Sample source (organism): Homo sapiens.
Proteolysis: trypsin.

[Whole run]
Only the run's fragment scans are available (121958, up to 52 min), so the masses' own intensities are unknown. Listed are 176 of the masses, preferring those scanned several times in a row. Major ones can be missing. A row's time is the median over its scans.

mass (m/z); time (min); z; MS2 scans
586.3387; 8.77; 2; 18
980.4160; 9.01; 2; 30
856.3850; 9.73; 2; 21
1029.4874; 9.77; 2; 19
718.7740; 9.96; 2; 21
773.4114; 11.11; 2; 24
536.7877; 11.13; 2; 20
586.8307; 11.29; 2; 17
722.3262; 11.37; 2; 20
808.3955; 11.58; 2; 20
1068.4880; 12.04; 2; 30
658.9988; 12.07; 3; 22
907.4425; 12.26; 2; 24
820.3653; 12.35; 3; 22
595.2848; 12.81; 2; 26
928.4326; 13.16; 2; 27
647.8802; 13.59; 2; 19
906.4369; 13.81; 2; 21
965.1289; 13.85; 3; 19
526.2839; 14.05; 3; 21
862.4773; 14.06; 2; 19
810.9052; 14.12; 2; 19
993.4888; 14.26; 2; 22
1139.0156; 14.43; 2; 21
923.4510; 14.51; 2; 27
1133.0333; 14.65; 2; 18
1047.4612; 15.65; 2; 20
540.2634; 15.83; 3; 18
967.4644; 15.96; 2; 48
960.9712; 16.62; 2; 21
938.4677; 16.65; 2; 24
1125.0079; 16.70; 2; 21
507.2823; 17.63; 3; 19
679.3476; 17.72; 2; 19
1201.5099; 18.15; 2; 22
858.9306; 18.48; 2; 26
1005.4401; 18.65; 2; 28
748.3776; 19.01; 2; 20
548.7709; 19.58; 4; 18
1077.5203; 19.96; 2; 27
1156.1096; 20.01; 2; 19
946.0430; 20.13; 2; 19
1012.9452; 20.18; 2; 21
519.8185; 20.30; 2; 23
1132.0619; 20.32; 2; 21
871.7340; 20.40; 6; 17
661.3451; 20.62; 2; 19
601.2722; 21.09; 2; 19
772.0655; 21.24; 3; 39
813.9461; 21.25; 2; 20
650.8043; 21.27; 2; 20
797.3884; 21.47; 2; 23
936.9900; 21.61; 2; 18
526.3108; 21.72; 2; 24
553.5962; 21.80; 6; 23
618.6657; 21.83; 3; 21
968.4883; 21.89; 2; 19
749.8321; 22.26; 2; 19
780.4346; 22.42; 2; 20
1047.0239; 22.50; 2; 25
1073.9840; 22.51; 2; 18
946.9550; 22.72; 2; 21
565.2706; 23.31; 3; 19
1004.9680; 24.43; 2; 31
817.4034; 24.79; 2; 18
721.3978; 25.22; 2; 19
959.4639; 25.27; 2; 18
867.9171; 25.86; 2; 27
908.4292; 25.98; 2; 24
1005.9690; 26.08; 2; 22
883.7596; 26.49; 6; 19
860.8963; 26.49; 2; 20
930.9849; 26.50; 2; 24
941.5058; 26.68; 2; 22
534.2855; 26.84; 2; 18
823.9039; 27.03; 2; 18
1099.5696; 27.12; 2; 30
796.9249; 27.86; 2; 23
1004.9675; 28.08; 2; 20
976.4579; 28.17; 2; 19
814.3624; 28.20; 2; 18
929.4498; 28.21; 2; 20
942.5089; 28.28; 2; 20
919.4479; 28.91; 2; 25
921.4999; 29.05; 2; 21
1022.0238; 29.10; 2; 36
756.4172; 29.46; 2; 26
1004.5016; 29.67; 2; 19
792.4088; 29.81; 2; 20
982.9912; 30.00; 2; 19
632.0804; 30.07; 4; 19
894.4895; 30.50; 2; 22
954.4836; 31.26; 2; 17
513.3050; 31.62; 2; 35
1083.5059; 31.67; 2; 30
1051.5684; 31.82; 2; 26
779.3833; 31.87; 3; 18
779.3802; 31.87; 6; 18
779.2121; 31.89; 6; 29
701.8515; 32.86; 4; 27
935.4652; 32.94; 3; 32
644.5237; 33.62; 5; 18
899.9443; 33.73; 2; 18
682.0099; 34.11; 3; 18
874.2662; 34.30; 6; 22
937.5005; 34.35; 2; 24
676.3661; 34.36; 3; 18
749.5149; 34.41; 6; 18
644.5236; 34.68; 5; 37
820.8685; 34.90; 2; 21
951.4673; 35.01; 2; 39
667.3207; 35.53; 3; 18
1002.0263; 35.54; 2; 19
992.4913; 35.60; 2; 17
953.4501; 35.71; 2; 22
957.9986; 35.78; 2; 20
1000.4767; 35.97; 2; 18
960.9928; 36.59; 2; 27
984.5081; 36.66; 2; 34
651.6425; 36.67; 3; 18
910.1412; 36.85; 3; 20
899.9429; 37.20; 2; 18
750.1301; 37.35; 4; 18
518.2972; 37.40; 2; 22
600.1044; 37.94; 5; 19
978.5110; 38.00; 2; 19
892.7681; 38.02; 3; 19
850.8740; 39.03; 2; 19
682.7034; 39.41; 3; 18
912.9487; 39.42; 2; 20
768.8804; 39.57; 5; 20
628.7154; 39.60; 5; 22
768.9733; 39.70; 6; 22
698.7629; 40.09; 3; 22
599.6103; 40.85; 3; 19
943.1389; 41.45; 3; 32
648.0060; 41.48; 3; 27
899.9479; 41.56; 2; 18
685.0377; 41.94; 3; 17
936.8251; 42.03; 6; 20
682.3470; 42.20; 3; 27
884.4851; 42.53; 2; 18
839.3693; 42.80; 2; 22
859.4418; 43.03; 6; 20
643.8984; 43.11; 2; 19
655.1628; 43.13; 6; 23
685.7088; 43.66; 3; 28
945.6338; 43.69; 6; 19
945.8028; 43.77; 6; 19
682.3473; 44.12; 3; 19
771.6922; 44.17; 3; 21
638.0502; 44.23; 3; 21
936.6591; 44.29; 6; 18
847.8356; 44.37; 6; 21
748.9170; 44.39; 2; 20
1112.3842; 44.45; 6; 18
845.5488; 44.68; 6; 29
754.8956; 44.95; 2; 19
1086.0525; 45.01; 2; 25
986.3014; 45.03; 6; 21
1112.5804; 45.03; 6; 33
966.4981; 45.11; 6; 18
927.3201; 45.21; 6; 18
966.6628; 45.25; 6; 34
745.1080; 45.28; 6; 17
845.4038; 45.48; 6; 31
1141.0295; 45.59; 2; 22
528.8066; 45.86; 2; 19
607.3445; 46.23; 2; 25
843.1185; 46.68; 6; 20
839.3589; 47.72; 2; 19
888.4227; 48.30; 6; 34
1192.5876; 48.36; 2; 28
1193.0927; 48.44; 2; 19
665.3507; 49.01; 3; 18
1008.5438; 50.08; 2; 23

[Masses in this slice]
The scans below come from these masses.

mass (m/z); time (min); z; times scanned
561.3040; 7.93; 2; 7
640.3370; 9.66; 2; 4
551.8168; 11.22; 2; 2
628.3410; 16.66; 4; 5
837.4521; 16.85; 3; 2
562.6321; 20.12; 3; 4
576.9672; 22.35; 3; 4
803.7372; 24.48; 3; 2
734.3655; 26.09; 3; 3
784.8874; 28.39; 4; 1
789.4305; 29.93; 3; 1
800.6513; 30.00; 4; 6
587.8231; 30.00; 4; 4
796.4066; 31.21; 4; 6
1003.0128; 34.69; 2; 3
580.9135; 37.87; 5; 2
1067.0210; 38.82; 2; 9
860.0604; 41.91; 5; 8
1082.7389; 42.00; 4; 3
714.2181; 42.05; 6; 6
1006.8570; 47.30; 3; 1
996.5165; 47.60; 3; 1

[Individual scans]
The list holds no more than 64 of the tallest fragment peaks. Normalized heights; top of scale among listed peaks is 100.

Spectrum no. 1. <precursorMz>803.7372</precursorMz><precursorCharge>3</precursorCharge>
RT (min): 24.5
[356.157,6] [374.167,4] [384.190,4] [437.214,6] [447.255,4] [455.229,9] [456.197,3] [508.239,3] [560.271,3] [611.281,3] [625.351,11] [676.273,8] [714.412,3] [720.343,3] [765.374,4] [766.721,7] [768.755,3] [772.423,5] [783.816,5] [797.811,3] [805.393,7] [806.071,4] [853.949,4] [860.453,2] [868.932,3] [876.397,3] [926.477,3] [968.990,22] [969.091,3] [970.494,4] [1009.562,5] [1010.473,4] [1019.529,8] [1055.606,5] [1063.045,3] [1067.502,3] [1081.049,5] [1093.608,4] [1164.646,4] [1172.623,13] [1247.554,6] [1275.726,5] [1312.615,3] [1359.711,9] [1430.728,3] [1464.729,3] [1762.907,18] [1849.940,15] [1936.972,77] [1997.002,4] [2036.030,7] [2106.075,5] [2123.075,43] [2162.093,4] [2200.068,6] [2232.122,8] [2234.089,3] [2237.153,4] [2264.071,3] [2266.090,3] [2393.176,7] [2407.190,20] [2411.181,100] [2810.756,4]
Fragment matches: no assignments
Candidate: not identified

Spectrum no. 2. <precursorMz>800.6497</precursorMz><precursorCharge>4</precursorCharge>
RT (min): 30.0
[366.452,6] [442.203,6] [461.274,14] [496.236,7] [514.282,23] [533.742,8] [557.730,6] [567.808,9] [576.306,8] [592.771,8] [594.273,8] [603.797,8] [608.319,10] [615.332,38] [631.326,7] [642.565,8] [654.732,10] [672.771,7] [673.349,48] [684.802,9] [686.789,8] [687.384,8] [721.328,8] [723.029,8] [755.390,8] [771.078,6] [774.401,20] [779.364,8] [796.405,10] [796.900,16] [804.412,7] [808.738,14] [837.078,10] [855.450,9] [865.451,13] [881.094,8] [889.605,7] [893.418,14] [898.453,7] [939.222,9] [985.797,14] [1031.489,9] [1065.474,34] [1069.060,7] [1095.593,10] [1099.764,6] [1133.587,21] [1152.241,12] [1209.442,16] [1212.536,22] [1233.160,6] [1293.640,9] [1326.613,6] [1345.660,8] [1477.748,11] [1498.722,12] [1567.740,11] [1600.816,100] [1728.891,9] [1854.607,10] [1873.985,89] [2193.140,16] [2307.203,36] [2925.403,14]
Fragment matches:
461.274	y4
514.282	b4
576.306	y5
615.332	b5
673.349	y6
774.401	y7
796.405	p-NH3++++
855.450	y15-H2O++
893.418	b7
1065.474	b9
1133.587	y10
1212.536	b10
1477.748	y13
1567.740	b13-H2O
2307.203	y20
Candidate: RM(ox)PITYDN(deam)GFLFIHTDKPVYTPDQSVK
Posterior probability: 65%
Also possible: RMP(ox)ITYDN(deam)GFLFIHTDKPVYTPDQSVK (prob. 20%)

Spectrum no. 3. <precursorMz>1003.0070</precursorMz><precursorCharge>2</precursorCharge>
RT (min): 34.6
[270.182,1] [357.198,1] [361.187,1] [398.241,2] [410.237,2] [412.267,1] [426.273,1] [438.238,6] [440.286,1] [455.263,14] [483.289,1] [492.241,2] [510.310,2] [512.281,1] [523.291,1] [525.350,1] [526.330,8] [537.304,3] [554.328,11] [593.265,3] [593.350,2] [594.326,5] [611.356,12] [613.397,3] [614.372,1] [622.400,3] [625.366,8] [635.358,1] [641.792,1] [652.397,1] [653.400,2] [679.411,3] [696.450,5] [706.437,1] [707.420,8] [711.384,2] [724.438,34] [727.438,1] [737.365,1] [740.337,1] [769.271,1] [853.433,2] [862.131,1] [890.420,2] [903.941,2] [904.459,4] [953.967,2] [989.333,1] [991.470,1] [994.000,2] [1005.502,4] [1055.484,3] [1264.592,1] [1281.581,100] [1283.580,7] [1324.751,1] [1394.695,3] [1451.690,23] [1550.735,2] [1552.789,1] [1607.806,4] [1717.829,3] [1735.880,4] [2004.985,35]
Fragment matches:
270.182	b3
361.187	y3
398.241	b4
438.238	b5-NH3
455.263	b5
537.304	b6-NH3
554.328	b6
594.326	b7-NH3
611.356	b7
724.438	b8
740.337	y6
853.433	y7
903.941	y17++
994.000	p-H2O++
1055.484	y9
1281.581	y11
1451.690	y13
1717.829	y16-H2O
Candidate: VVAQGVGIPEDSIFTMADR
Posterior probability: 99%

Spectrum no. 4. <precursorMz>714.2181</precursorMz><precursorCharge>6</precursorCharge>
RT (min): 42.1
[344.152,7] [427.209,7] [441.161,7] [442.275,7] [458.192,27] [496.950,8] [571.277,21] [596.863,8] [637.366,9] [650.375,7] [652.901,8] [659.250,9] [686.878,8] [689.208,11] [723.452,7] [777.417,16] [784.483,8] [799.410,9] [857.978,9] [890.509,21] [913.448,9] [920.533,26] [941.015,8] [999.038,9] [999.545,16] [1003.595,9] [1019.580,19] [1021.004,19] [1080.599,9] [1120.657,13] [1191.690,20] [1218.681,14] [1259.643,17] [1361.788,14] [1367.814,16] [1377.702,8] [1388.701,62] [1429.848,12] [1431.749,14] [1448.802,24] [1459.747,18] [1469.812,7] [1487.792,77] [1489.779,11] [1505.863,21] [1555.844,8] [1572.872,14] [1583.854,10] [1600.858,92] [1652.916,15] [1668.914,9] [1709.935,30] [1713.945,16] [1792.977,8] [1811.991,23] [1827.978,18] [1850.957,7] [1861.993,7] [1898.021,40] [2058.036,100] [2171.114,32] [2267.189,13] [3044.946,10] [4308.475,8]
Fragment matches:
458.192	LNDD internal
920.533	y8
941.015	y19-NH3++
999.038	y20++
999.545	y20++ isotope
1021.004	b18-NH3++
1120.657	y10
1191.690	y11
1259.643	b11
1361.788	y13
1388.701	b12
1448.802	y14
1487.792	b13
1505.863	y15
1583.854	b14-NH3
1600.858	b14
1652.916	y16
1709.935	y17
1713.945	b15
1792.977	y18-H2O
1827.978	b16
1898.021	y19
2058.036	b18
2171.114	b19
2267.189	b20-NH3
Candidate: MTDKNFLGRPVEVLLNDDLIVSTGFGSGLATVHVTTVVHK
Posterior probability: 90%

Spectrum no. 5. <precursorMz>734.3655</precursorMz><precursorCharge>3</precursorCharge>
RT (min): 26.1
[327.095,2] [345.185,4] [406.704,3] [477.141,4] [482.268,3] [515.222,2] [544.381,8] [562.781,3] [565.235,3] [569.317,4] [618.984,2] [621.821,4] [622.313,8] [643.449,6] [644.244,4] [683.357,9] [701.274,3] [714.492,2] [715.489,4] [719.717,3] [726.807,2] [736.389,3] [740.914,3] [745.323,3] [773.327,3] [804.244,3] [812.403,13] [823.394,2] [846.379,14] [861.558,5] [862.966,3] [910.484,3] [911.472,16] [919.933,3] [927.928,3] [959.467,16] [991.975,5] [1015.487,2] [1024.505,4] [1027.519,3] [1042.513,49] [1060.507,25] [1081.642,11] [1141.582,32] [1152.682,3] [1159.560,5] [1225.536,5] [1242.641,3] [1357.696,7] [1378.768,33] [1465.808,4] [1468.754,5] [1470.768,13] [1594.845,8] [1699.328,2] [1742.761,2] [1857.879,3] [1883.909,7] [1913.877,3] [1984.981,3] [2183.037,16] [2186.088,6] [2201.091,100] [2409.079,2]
Fragment matches:
406.704	y7++
562.781	y10-NH3++
569.317	y5
621.821	y11++
683.357	y6
745.323	b6
812.403	y7
846.379	b7
911.472	y8
919.933	b16-H2O++
959.467	b8
1024.505	y9-H2O
1042.513	y9
1060.507	b9
1141.582	y10
1159.560	b10
1242.641	y11
1913.877	b17
2201.091	p
Candidate: (cam)-MRPSTDTITVMVENSHGLR
Posterior probability: 50%
Also possible: MRPSTD(cam)TITVMVENSHGLR (prob. 10%); M(cam)RPSTDTITVMVENSHGLR (prob. 5%)

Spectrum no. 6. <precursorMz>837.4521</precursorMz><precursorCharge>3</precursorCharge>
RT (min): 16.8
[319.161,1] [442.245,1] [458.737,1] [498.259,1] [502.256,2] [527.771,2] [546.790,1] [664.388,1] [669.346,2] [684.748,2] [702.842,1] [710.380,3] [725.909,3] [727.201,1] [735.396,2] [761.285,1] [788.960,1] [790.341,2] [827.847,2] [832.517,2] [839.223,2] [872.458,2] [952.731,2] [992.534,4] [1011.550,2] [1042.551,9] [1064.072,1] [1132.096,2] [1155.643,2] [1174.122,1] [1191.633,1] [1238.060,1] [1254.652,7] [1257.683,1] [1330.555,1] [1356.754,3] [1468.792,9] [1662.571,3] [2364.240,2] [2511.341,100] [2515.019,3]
Fragment matches:
669.346	b12-H2O++
710.380	y12++
872.458	y15++
992.534	b9
1042.551	y9
1132.096	b20++
1155.643	y10
1174.122	b21-NH3++
1254.652	b11
1468.792	b13
2364.240	b21
Candidate: AKGQPREPQVYTLPPSRDELTK
Posterior probability: 90%

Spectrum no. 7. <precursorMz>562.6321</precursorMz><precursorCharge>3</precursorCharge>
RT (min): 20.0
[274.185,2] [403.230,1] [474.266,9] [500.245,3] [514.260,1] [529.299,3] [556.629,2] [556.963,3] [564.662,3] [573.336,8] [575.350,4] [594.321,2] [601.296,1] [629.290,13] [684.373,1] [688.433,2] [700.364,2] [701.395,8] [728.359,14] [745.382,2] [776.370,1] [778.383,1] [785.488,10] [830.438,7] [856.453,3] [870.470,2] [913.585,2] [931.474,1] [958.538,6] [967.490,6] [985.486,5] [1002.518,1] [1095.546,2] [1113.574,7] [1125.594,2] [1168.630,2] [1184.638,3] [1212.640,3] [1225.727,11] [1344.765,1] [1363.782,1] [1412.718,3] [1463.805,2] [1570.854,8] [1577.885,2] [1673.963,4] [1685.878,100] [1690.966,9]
Fragment matches:
274.185	y2
403.230	y3
474.266	y4
500.245	b4
514.260	RLDE internal
529.299	y9++
556.629	p-H2O+++
556.963	p-NH3+++
573.336	y5
601.296	a5
629.290	b5
684.373	y6-NH3
700.364	a6
701.395	y6
728.359	b6
830.438	y7
856.453	b7
958.538	y8
967.490	b8-H2O
985.486	b8
1095.546	b9-H2O
1113.574	b9
1168.630	y10-H2O
1212.640	b10
1412.718	b12
1570.854	y13
1685.878	p
Candidate: DRLDEVKEQVAEVR
Posterior probability: 99%

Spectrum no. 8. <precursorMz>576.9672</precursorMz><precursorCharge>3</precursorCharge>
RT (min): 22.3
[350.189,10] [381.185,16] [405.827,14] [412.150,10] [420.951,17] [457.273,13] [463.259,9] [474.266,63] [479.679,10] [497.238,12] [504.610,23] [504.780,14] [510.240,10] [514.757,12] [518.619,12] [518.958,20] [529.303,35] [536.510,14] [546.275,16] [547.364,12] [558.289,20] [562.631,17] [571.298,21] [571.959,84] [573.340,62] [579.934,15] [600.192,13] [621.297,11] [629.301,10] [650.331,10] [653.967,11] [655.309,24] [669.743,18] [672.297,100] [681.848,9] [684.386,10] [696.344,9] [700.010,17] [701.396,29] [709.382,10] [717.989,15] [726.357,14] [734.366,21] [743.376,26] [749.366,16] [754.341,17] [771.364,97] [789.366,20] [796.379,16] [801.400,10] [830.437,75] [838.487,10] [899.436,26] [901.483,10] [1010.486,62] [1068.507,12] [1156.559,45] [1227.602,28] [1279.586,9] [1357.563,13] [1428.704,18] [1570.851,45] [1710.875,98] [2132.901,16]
Against scan 7, this peptide measures about 43.01 Da heavier. Shared peaks include that scan's y4, y5, y6, y7, y9++ and y13. Shifted by that mass: scan 7's b5 to 672.297, b6 to 771.364, b9 to 1156.559.
Fragment matches:
474.266	y4
514.757	b8++
529.303	y9++
571.298	p-NH3+++
573.340	y5
672.297	b5
701.396	y6
754.341	b6-NH3
771.364	b6
830.437	y7
1010.486	b8-H2O
1156.559	b9
1570.851	y13
Candidate: (carb)-DRLDEVKEQVAEVR
Posterior probability: 50%

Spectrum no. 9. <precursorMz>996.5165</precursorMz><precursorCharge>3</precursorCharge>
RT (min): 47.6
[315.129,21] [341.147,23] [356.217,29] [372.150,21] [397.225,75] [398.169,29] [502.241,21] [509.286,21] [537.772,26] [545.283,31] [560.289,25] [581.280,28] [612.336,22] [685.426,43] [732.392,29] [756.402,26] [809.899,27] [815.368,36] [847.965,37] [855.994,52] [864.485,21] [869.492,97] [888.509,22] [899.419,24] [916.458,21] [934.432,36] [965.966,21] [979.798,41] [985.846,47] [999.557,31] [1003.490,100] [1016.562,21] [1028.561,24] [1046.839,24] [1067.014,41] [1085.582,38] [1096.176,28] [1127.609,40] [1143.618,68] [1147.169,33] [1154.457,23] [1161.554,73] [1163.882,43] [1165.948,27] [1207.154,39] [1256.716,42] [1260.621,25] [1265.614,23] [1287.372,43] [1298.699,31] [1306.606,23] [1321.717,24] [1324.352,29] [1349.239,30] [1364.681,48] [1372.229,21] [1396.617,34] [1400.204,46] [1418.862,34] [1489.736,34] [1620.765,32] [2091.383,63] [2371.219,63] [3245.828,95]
Fragment matches:
315.129	ADQ internal
356.217	LLE internal
372.150	DQQ internal
397.225	b3
502.241	y9++
537.772	y10++
560.289	b4
581.280	y11++
756.402	b6-H2O
809.899	y15++
869.492	b7-H2O
899.419	y8-NH3
916.458	y8
1003.490	y9
1143.618	b9
1161.554	y11
1256.716	b10
1260.621	y12
1489.736	y14
Candidate: (+26)-LWAYLTIQQLLEQTVSASDADQQALR
Posterior probability: 40%

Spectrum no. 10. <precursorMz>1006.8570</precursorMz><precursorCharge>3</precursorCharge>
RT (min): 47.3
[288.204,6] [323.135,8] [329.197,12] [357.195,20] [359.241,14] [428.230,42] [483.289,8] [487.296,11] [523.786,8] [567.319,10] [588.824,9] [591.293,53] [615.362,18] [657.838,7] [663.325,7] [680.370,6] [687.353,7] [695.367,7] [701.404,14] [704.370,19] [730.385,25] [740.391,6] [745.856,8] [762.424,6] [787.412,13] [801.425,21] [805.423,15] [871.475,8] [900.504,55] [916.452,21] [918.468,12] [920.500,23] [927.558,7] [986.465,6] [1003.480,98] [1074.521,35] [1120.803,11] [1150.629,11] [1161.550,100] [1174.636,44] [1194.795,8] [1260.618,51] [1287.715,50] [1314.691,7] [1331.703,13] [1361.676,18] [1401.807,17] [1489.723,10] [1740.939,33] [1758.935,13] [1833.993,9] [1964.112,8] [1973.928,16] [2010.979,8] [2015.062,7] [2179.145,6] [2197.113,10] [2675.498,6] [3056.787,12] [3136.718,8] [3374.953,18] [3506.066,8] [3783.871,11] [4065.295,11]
Fragment matches:
288.204	y2
329.197	a2
357.195	b2
359.241	y3
428.230	b3
487.296	y4
591.293	b4
615.362	y5
704.370	b5
730.385	y6
787.412	b6-H2O
801.425	y7
805.423	b6
900.504	b7-H2O
916.452	y8
986.465	y9-NH3
1003.480	y9
1074.521	y10
1161.550	y11
1174.636	b9
1260.618	y12
1287.715	b10
1331.703	y24++
1361.676	y13
1489.723	y14
1740.939	b14-H2O
1758.935	b14
2197.113	y20-NH3
Candidate: (cam)-LWAYLTIQQLLEQTVSASDADQQALR
Posterior probability: 75%

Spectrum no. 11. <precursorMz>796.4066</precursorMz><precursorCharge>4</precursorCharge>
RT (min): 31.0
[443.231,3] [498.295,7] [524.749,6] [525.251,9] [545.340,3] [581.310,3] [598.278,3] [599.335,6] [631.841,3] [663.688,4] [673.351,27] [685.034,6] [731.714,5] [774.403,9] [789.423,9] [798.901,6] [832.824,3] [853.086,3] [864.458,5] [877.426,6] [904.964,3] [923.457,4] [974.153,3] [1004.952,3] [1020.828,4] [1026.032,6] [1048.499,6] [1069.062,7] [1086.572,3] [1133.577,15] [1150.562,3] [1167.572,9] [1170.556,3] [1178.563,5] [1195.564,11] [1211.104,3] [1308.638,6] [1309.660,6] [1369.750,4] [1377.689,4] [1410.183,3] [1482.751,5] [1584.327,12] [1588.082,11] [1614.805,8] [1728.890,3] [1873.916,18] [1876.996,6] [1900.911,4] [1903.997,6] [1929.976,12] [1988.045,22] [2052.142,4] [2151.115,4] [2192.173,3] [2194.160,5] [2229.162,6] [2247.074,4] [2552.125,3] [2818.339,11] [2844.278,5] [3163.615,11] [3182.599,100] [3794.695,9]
Fragment matches:
443.231	MPIT internal
498.295	b4
524.749	b9++
598.278	b10++
599.335	b5
673.351	y6
774.403	y7
798.901	y14-H2O++
864.458	y15++
877.426	b7
1048.499	b9
1133.577	y10
1167.572	a10
1195.564	b10
1211.104	y21++
1308.638	b11
1614.805	y14
1988.045	y17
2192.173	y19
3182.599	p
Candidate: RMPITYDNGFLFIHTDKPVYTPDQSVK
Posterior probability: 99%

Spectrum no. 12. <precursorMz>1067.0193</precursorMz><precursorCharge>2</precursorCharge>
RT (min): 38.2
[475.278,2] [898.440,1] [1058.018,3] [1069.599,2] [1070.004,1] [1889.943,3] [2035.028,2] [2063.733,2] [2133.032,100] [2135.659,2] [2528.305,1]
Fragment matches:
898.440	y7
1058.018	p-H2O++
1889.943	y16
2133.032	p
Candidate: GWVTDGFSSLK(cam)DYWSTVK
Posterior probability: 20%
Also possible: (cam)-GWVTDGFSSLKDYWSTVK (prob. 10%); GWVTD(cam)GFSSLKDYWSTVK (prob. 5%)

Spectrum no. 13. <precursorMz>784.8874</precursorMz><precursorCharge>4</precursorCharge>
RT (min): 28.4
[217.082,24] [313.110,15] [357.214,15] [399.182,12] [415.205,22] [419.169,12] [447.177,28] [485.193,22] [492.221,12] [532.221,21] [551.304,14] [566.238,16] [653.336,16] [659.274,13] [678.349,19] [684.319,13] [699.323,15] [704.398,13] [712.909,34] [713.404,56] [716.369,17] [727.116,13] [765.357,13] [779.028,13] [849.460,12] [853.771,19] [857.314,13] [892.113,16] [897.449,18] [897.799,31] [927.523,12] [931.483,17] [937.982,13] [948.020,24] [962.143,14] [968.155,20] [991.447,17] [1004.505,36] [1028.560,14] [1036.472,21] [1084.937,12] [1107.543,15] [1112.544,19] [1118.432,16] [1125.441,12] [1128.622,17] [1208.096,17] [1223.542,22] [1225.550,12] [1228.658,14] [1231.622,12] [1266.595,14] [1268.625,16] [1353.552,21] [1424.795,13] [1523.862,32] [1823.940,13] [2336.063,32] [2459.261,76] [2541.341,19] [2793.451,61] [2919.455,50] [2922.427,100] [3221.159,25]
Fragment matches:
217.082	b2
447.177	b4
659.274	b6-H2O
704.398	y13-NH3++
712.909	y13++
713.404	y13++ isotope
716.369	y20+++
853.771	y24+++
897.449	y25+++
927.523	y8
948.020	y18++
1028.560	y9
1228.658	y11
1424.795	y13
1523.862	y14
1823.940	y17
2541.341	y24-H2O
Candidate: SEETMVLEAHDAQGDVPVTVTVHDFPGKK
Posterior probability: 90%

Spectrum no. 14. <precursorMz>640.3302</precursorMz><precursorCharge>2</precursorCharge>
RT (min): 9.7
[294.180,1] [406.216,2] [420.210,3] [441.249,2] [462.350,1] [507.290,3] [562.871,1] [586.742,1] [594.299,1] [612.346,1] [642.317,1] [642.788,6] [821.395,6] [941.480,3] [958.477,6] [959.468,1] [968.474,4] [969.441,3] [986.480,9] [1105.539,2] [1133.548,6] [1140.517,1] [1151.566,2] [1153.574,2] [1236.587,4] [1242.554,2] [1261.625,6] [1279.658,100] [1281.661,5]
Fragment matches:
294.180	y2
420.210	b8++
441.249	y3
821.395	b8-H2O
968.474	b9-H2O
986.480	b9
1105.539	y10-H2O
1133.548	b10
1279.658	p
Candidate: RNVHSGSTFFK
Posterior probability: 85%

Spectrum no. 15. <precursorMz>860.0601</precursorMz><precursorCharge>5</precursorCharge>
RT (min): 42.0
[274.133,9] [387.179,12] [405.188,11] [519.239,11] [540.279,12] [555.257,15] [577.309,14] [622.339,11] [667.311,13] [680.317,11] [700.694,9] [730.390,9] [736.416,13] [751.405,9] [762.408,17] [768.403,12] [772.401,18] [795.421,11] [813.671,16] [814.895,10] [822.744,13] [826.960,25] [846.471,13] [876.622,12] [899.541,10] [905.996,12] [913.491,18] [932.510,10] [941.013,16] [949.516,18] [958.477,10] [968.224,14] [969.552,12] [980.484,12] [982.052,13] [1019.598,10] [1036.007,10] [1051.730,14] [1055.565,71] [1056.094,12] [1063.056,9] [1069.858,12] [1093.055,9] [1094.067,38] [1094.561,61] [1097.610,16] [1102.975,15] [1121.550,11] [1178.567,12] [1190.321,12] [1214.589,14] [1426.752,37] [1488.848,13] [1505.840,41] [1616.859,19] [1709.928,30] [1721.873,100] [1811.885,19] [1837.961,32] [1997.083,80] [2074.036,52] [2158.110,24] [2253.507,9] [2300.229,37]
Compared with scan 4, this peptide measures about 16.00 Da heavier. Recurring here: that scan's y15 and y17. Moved by the same mass: scan 4's b14 to 1616.859, b18 to 2074.036.
Fragment matches:
540.279	b9++
577.309	b15+++
826.960	y16++
846.471	y17-H2O++
905.996	y18++
913.491	b16-H2O++
941.013	y19-NH3++
949.516	y19++
1019.598	y9
1094.067	b19++
1094.561	b19++ isotope
1505.840	y15
1616.859	b14
1709.928	y17
1997.083	y20
2074.036	b18
2300.229	b20
Candidate: M(ox)TDKNFLGRPVEVLLNDDLIVSTGFGSGLATVHVTTVVHK
Posterior probability: 90%

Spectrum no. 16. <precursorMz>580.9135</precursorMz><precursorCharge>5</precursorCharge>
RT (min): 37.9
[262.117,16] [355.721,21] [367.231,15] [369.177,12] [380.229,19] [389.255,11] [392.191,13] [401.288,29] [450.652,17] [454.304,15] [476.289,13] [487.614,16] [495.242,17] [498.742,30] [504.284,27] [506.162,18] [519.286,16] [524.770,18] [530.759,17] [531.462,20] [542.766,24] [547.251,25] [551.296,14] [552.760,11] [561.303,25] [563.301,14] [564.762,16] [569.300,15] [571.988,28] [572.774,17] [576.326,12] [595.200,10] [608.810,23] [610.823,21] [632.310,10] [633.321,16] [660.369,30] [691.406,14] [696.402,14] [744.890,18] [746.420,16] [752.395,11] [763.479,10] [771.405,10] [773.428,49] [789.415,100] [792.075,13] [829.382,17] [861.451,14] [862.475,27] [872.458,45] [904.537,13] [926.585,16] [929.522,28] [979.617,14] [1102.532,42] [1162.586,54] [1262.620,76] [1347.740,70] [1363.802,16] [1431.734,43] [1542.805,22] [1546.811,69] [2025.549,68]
Fragment matches:
389.255	y3
504.284	y4
551.296	b5-NH3
561.303	y5
660.369	y6
744.890	b13++
771.405	y7-H2O
789.415	y7
862.475	b16-H2O++
1262.620	b11
Candidate: KERGPEEEHLGILGPVIWAEVGDTIR
Posterior probability: 90%

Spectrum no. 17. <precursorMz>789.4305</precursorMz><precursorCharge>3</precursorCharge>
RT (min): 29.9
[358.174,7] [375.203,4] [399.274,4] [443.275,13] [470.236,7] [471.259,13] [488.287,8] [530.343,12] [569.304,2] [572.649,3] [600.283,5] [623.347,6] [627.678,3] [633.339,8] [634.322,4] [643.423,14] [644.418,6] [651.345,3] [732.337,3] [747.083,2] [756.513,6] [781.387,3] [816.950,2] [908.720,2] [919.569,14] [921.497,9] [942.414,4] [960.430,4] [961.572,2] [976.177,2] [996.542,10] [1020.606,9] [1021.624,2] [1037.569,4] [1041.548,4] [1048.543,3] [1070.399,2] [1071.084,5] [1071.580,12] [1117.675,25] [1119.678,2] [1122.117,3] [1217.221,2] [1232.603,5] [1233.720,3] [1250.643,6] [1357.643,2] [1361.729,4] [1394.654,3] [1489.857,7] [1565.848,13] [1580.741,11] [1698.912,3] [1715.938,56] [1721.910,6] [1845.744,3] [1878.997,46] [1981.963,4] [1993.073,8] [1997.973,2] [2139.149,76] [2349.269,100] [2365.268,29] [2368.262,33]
Fragment matches:
358.174	b3-NH3
375.203	b3
399.274	y3-NH3
471.259	b4-NH3
488.287	b4
530.343	y4
633.339	b5-H2O
634.322	b5-NH3
643.423	y5
651.345	b5
756.513	y6
919.569	y7
996.542	y16++
1020.606	y8
1117.675	y9
1232.603	b10-NH3
1361.729	y11
1489.857	y12
1698.912	y14-NH3
1715.938	y14
1878.997	y15
2139.149	y17
Candidate: QVFLYPEKDEPTYILNIKR
Posterior probability: 99%

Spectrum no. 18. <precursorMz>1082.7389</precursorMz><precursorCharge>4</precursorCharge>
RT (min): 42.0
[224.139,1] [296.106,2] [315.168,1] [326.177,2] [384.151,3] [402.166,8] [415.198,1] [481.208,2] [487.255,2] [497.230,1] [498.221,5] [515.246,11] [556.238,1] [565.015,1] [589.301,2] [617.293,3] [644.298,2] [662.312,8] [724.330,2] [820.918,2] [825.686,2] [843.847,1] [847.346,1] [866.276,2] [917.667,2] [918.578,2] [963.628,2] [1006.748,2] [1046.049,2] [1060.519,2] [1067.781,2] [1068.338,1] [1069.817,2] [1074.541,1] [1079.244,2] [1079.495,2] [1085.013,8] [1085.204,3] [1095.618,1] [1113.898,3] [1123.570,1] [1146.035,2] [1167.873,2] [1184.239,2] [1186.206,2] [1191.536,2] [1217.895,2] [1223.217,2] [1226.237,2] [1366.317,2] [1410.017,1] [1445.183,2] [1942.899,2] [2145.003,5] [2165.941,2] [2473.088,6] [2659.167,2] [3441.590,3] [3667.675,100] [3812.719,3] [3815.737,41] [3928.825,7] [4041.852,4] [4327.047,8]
Fragment matches:
384.151	b4-H2O
402.166	b4
487.255	a5
498.221	b5-NH3
515.246	b5
1085.013	b19++
2473.088	y22
2659.167	y23
Candidate: DTANLFPQ(-nh3)TSLTLHM(ox)WPDTEGTFNVEC(cam)LTTDHYTGGMK
Posterior probability: 20%
Also possible: DTANLFP(ox)Q(-nh3)TSLTLHMWPDTEGTFNVEC(cam)LTTDHYTGGMK (prob. 5%); DTANLFPQ(-nh3)TSLTLHMW(ox)PDTEGTFNVEC(cam)LTTDHYTGGMK (prob. 5%)

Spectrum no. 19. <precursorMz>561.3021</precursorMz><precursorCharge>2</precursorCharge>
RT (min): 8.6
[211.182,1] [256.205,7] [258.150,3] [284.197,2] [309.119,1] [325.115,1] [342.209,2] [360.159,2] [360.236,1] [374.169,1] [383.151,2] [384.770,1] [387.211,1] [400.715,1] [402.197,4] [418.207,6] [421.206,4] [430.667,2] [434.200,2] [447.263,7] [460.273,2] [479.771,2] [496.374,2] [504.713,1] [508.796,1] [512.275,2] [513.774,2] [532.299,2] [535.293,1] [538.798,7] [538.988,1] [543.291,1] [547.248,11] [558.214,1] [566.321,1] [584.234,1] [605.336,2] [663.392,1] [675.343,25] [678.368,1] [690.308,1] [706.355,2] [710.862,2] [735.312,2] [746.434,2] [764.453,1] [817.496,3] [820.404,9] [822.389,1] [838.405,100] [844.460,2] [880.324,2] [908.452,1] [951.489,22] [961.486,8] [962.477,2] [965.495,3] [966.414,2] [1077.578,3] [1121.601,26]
Fragment matches:
256.205	a2
284.197	b2
400.715	b6-H2O++
418.207	y3
421.206	YKE internal
447.263	b3
547.248	y4
675.343	y5
820.404	y6-H2O
838.405	y6
951.489	y7
1121.601	p
Candidate: (cam)-IIYKENER
Posterior probability: 80%

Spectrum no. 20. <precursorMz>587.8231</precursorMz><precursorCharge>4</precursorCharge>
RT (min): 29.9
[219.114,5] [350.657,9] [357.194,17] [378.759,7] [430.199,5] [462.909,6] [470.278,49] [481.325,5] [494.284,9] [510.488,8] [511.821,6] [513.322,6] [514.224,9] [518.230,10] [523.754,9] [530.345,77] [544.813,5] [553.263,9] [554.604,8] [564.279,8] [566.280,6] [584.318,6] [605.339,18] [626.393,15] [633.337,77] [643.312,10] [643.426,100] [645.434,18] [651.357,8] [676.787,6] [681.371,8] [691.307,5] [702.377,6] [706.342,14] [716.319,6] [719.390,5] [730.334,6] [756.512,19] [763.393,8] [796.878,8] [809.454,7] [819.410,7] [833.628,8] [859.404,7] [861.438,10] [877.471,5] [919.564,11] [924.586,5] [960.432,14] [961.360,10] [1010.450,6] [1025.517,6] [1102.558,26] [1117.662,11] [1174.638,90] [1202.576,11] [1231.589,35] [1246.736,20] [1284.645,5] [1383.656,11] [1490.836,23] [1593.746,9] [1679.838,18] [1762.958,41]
Fragment matches:
357.194	b3-H2O
378.759	y6++
470.278	b4-H2O
513.322	y4-NH3
530.345	y4
626.393	y5-NH3
633.337	b5-H2O
643.426	y5
651.357	b5
681.371	y11++
706.342	b12-H2O++
756.512	y6
796.878	b13++
919.564	y7
1102.558	b9
1117.662	y9
1174.638	p++
1231.589	b10
1246.736	y10
Candidate: QVFLYPE(-h2o)KDEPTYILNIKR
Posterior probability: 30%
Also possible: QVFLYPEKD(-h2o)EPTYILNIKR (prob. 5%)

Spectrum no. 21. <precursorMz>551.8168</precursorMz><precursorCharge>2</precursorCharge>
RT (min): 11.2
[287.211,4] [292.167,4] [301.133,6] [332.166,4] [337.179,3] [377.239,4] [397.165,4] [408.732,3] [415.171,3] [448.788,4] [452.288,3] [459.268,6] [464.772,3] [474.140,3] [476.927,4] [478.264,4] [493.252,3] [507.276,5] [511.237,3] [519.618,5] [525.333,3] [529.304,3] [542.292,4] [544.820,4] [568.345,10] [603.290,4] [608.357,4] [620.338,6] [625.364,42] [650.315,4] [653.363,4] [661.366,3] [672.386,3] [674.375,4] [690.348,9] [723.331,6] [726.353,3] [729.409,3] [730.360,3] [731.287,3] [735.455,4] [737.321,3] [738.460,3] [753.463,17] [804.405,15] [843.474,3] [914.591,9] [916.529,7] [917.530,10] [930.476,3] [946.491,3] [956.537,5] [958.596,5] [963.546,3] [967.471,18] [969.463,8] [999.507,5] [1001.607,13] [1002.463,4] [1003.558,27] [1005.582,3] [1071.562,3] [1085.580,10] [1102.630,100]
Fragment matches:
332.166	b3-H2O
377.239	y8++
478.264	b4
568.345	y6
625.364	y7
753.463	y8
916.529	y9
956.537	b10
1003.558	y10
1102.630	p
Candidate: VSYKGPGPGIK
Posterior probability: 99%

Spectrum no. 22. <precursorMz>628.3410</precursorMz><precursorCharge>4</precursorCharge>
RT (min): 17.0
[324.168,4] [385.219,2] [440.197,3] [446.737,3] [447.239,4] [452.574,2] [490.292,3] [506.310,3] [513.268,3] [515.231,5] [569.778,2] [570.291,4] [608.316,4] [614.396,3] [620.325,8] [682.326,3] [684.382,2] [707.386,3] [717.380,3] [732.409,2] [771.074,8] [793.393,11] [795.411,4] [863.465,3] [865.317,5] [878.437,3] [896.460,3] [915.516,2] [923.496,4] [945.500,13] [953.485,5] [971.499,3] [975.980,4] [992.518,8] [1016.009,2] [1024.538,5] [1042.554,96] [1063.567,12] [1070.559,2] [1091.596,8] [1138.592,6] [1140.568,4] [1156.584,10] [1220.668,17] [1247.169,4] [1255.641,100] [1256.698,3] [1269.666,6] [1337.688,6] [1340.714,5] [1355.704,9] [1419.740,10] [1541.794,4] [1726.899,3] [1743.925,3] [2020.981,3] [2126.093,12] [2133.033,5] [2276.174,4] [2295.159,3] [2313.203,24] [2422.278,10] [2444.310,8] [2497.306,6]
Fragment matches:
385.219	b4
452.574	b12+++
490.292	y4
513.268	y9-NH3++
608.316	PREPQ internal
620.325	y11-NH3++
707.386	PREPQV internal
717.380	b19+++
771.074	y20+++
863.465	y15-H2O++
945.500	y8
992.518	b9
1024.538	y9-H2O
1042.554	y9
1063.567	y18++
1091.596	b10
1256.698	y11
1337.688	b12-H2O
1355.704	b12
1419.740	y12
1726.899	y15-NH3
1743.925	y15
2422.278	y21-NH3
Candidate: AKGQPREPQVYTLPPSRDELTK
Posterior probability: 99%

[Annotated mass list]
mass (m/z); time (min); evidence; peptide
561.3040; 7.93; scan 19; (cam)-IIYKENER (uncertain)
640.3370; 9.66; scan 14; RNVHSGSTFFK
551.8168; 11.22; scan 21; VSYKGPGPGIK
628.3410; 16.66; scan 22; AKGQPREPQVYTLPPSRDELTK
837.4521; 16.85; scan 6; AKGQPREPQVYTLPPSRDELTK
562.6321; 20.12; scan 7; DRLDEVKEQVAEVR
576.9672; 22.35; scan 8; (carb)-DRLDEVKEQVAEVR (uncertain)
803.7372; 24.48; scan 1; no label
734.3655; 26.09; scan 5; (cam)-MRPSTDTITVMVENSHGLR (only a guess)
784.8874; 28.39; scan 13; SEETMVLEAHDAQGDVPVTVTVHDFPGKK
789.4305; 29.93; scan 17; QVFLYPEKDEPTYILNIKR
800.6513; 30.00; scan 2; RM(ox)PITYDN(deam)GFLFIHTDKPVYTPDQSVK (site uncertain)
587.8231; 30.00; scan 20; QVFLYPE(-h2o)KDEPTYILNIKR (only a guess)
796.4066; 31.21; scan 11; RMPITYDNGFLFIHTDKPVYTPDQSVK
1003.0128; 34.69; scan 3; VVAQGVGIPEDSIFTMADR
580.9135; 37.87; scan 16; KERGPEEEHLGILGPVIWAEVGDTIR
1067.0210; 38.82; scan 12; GWVTDGFSSLK(cam)DYWSTVK (only a guess)
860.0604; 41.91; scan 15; M(ox)TDKNFLGRPVEVLLNDDLIVSTGFGSGLATVHVTTVVHK
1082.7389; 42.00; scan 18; DTANLFPQ(-nh3)TSLTLHM(ox)WPDTEGTFNVEC(cam)LTTDHYTGGMK (only a guess)
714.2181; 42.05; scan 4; MTDKNFLGRPVEVLLNDDLIVSTGFGSGLATVHVTTVVHK
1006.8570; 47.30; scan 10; (cam)-LWAYLTIQQLLEQTVSASDADQQALR (uncertain)
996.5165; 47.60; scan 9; (+26)-LWAYLTIQQLLEQTVSASDADQQALR (only a guess)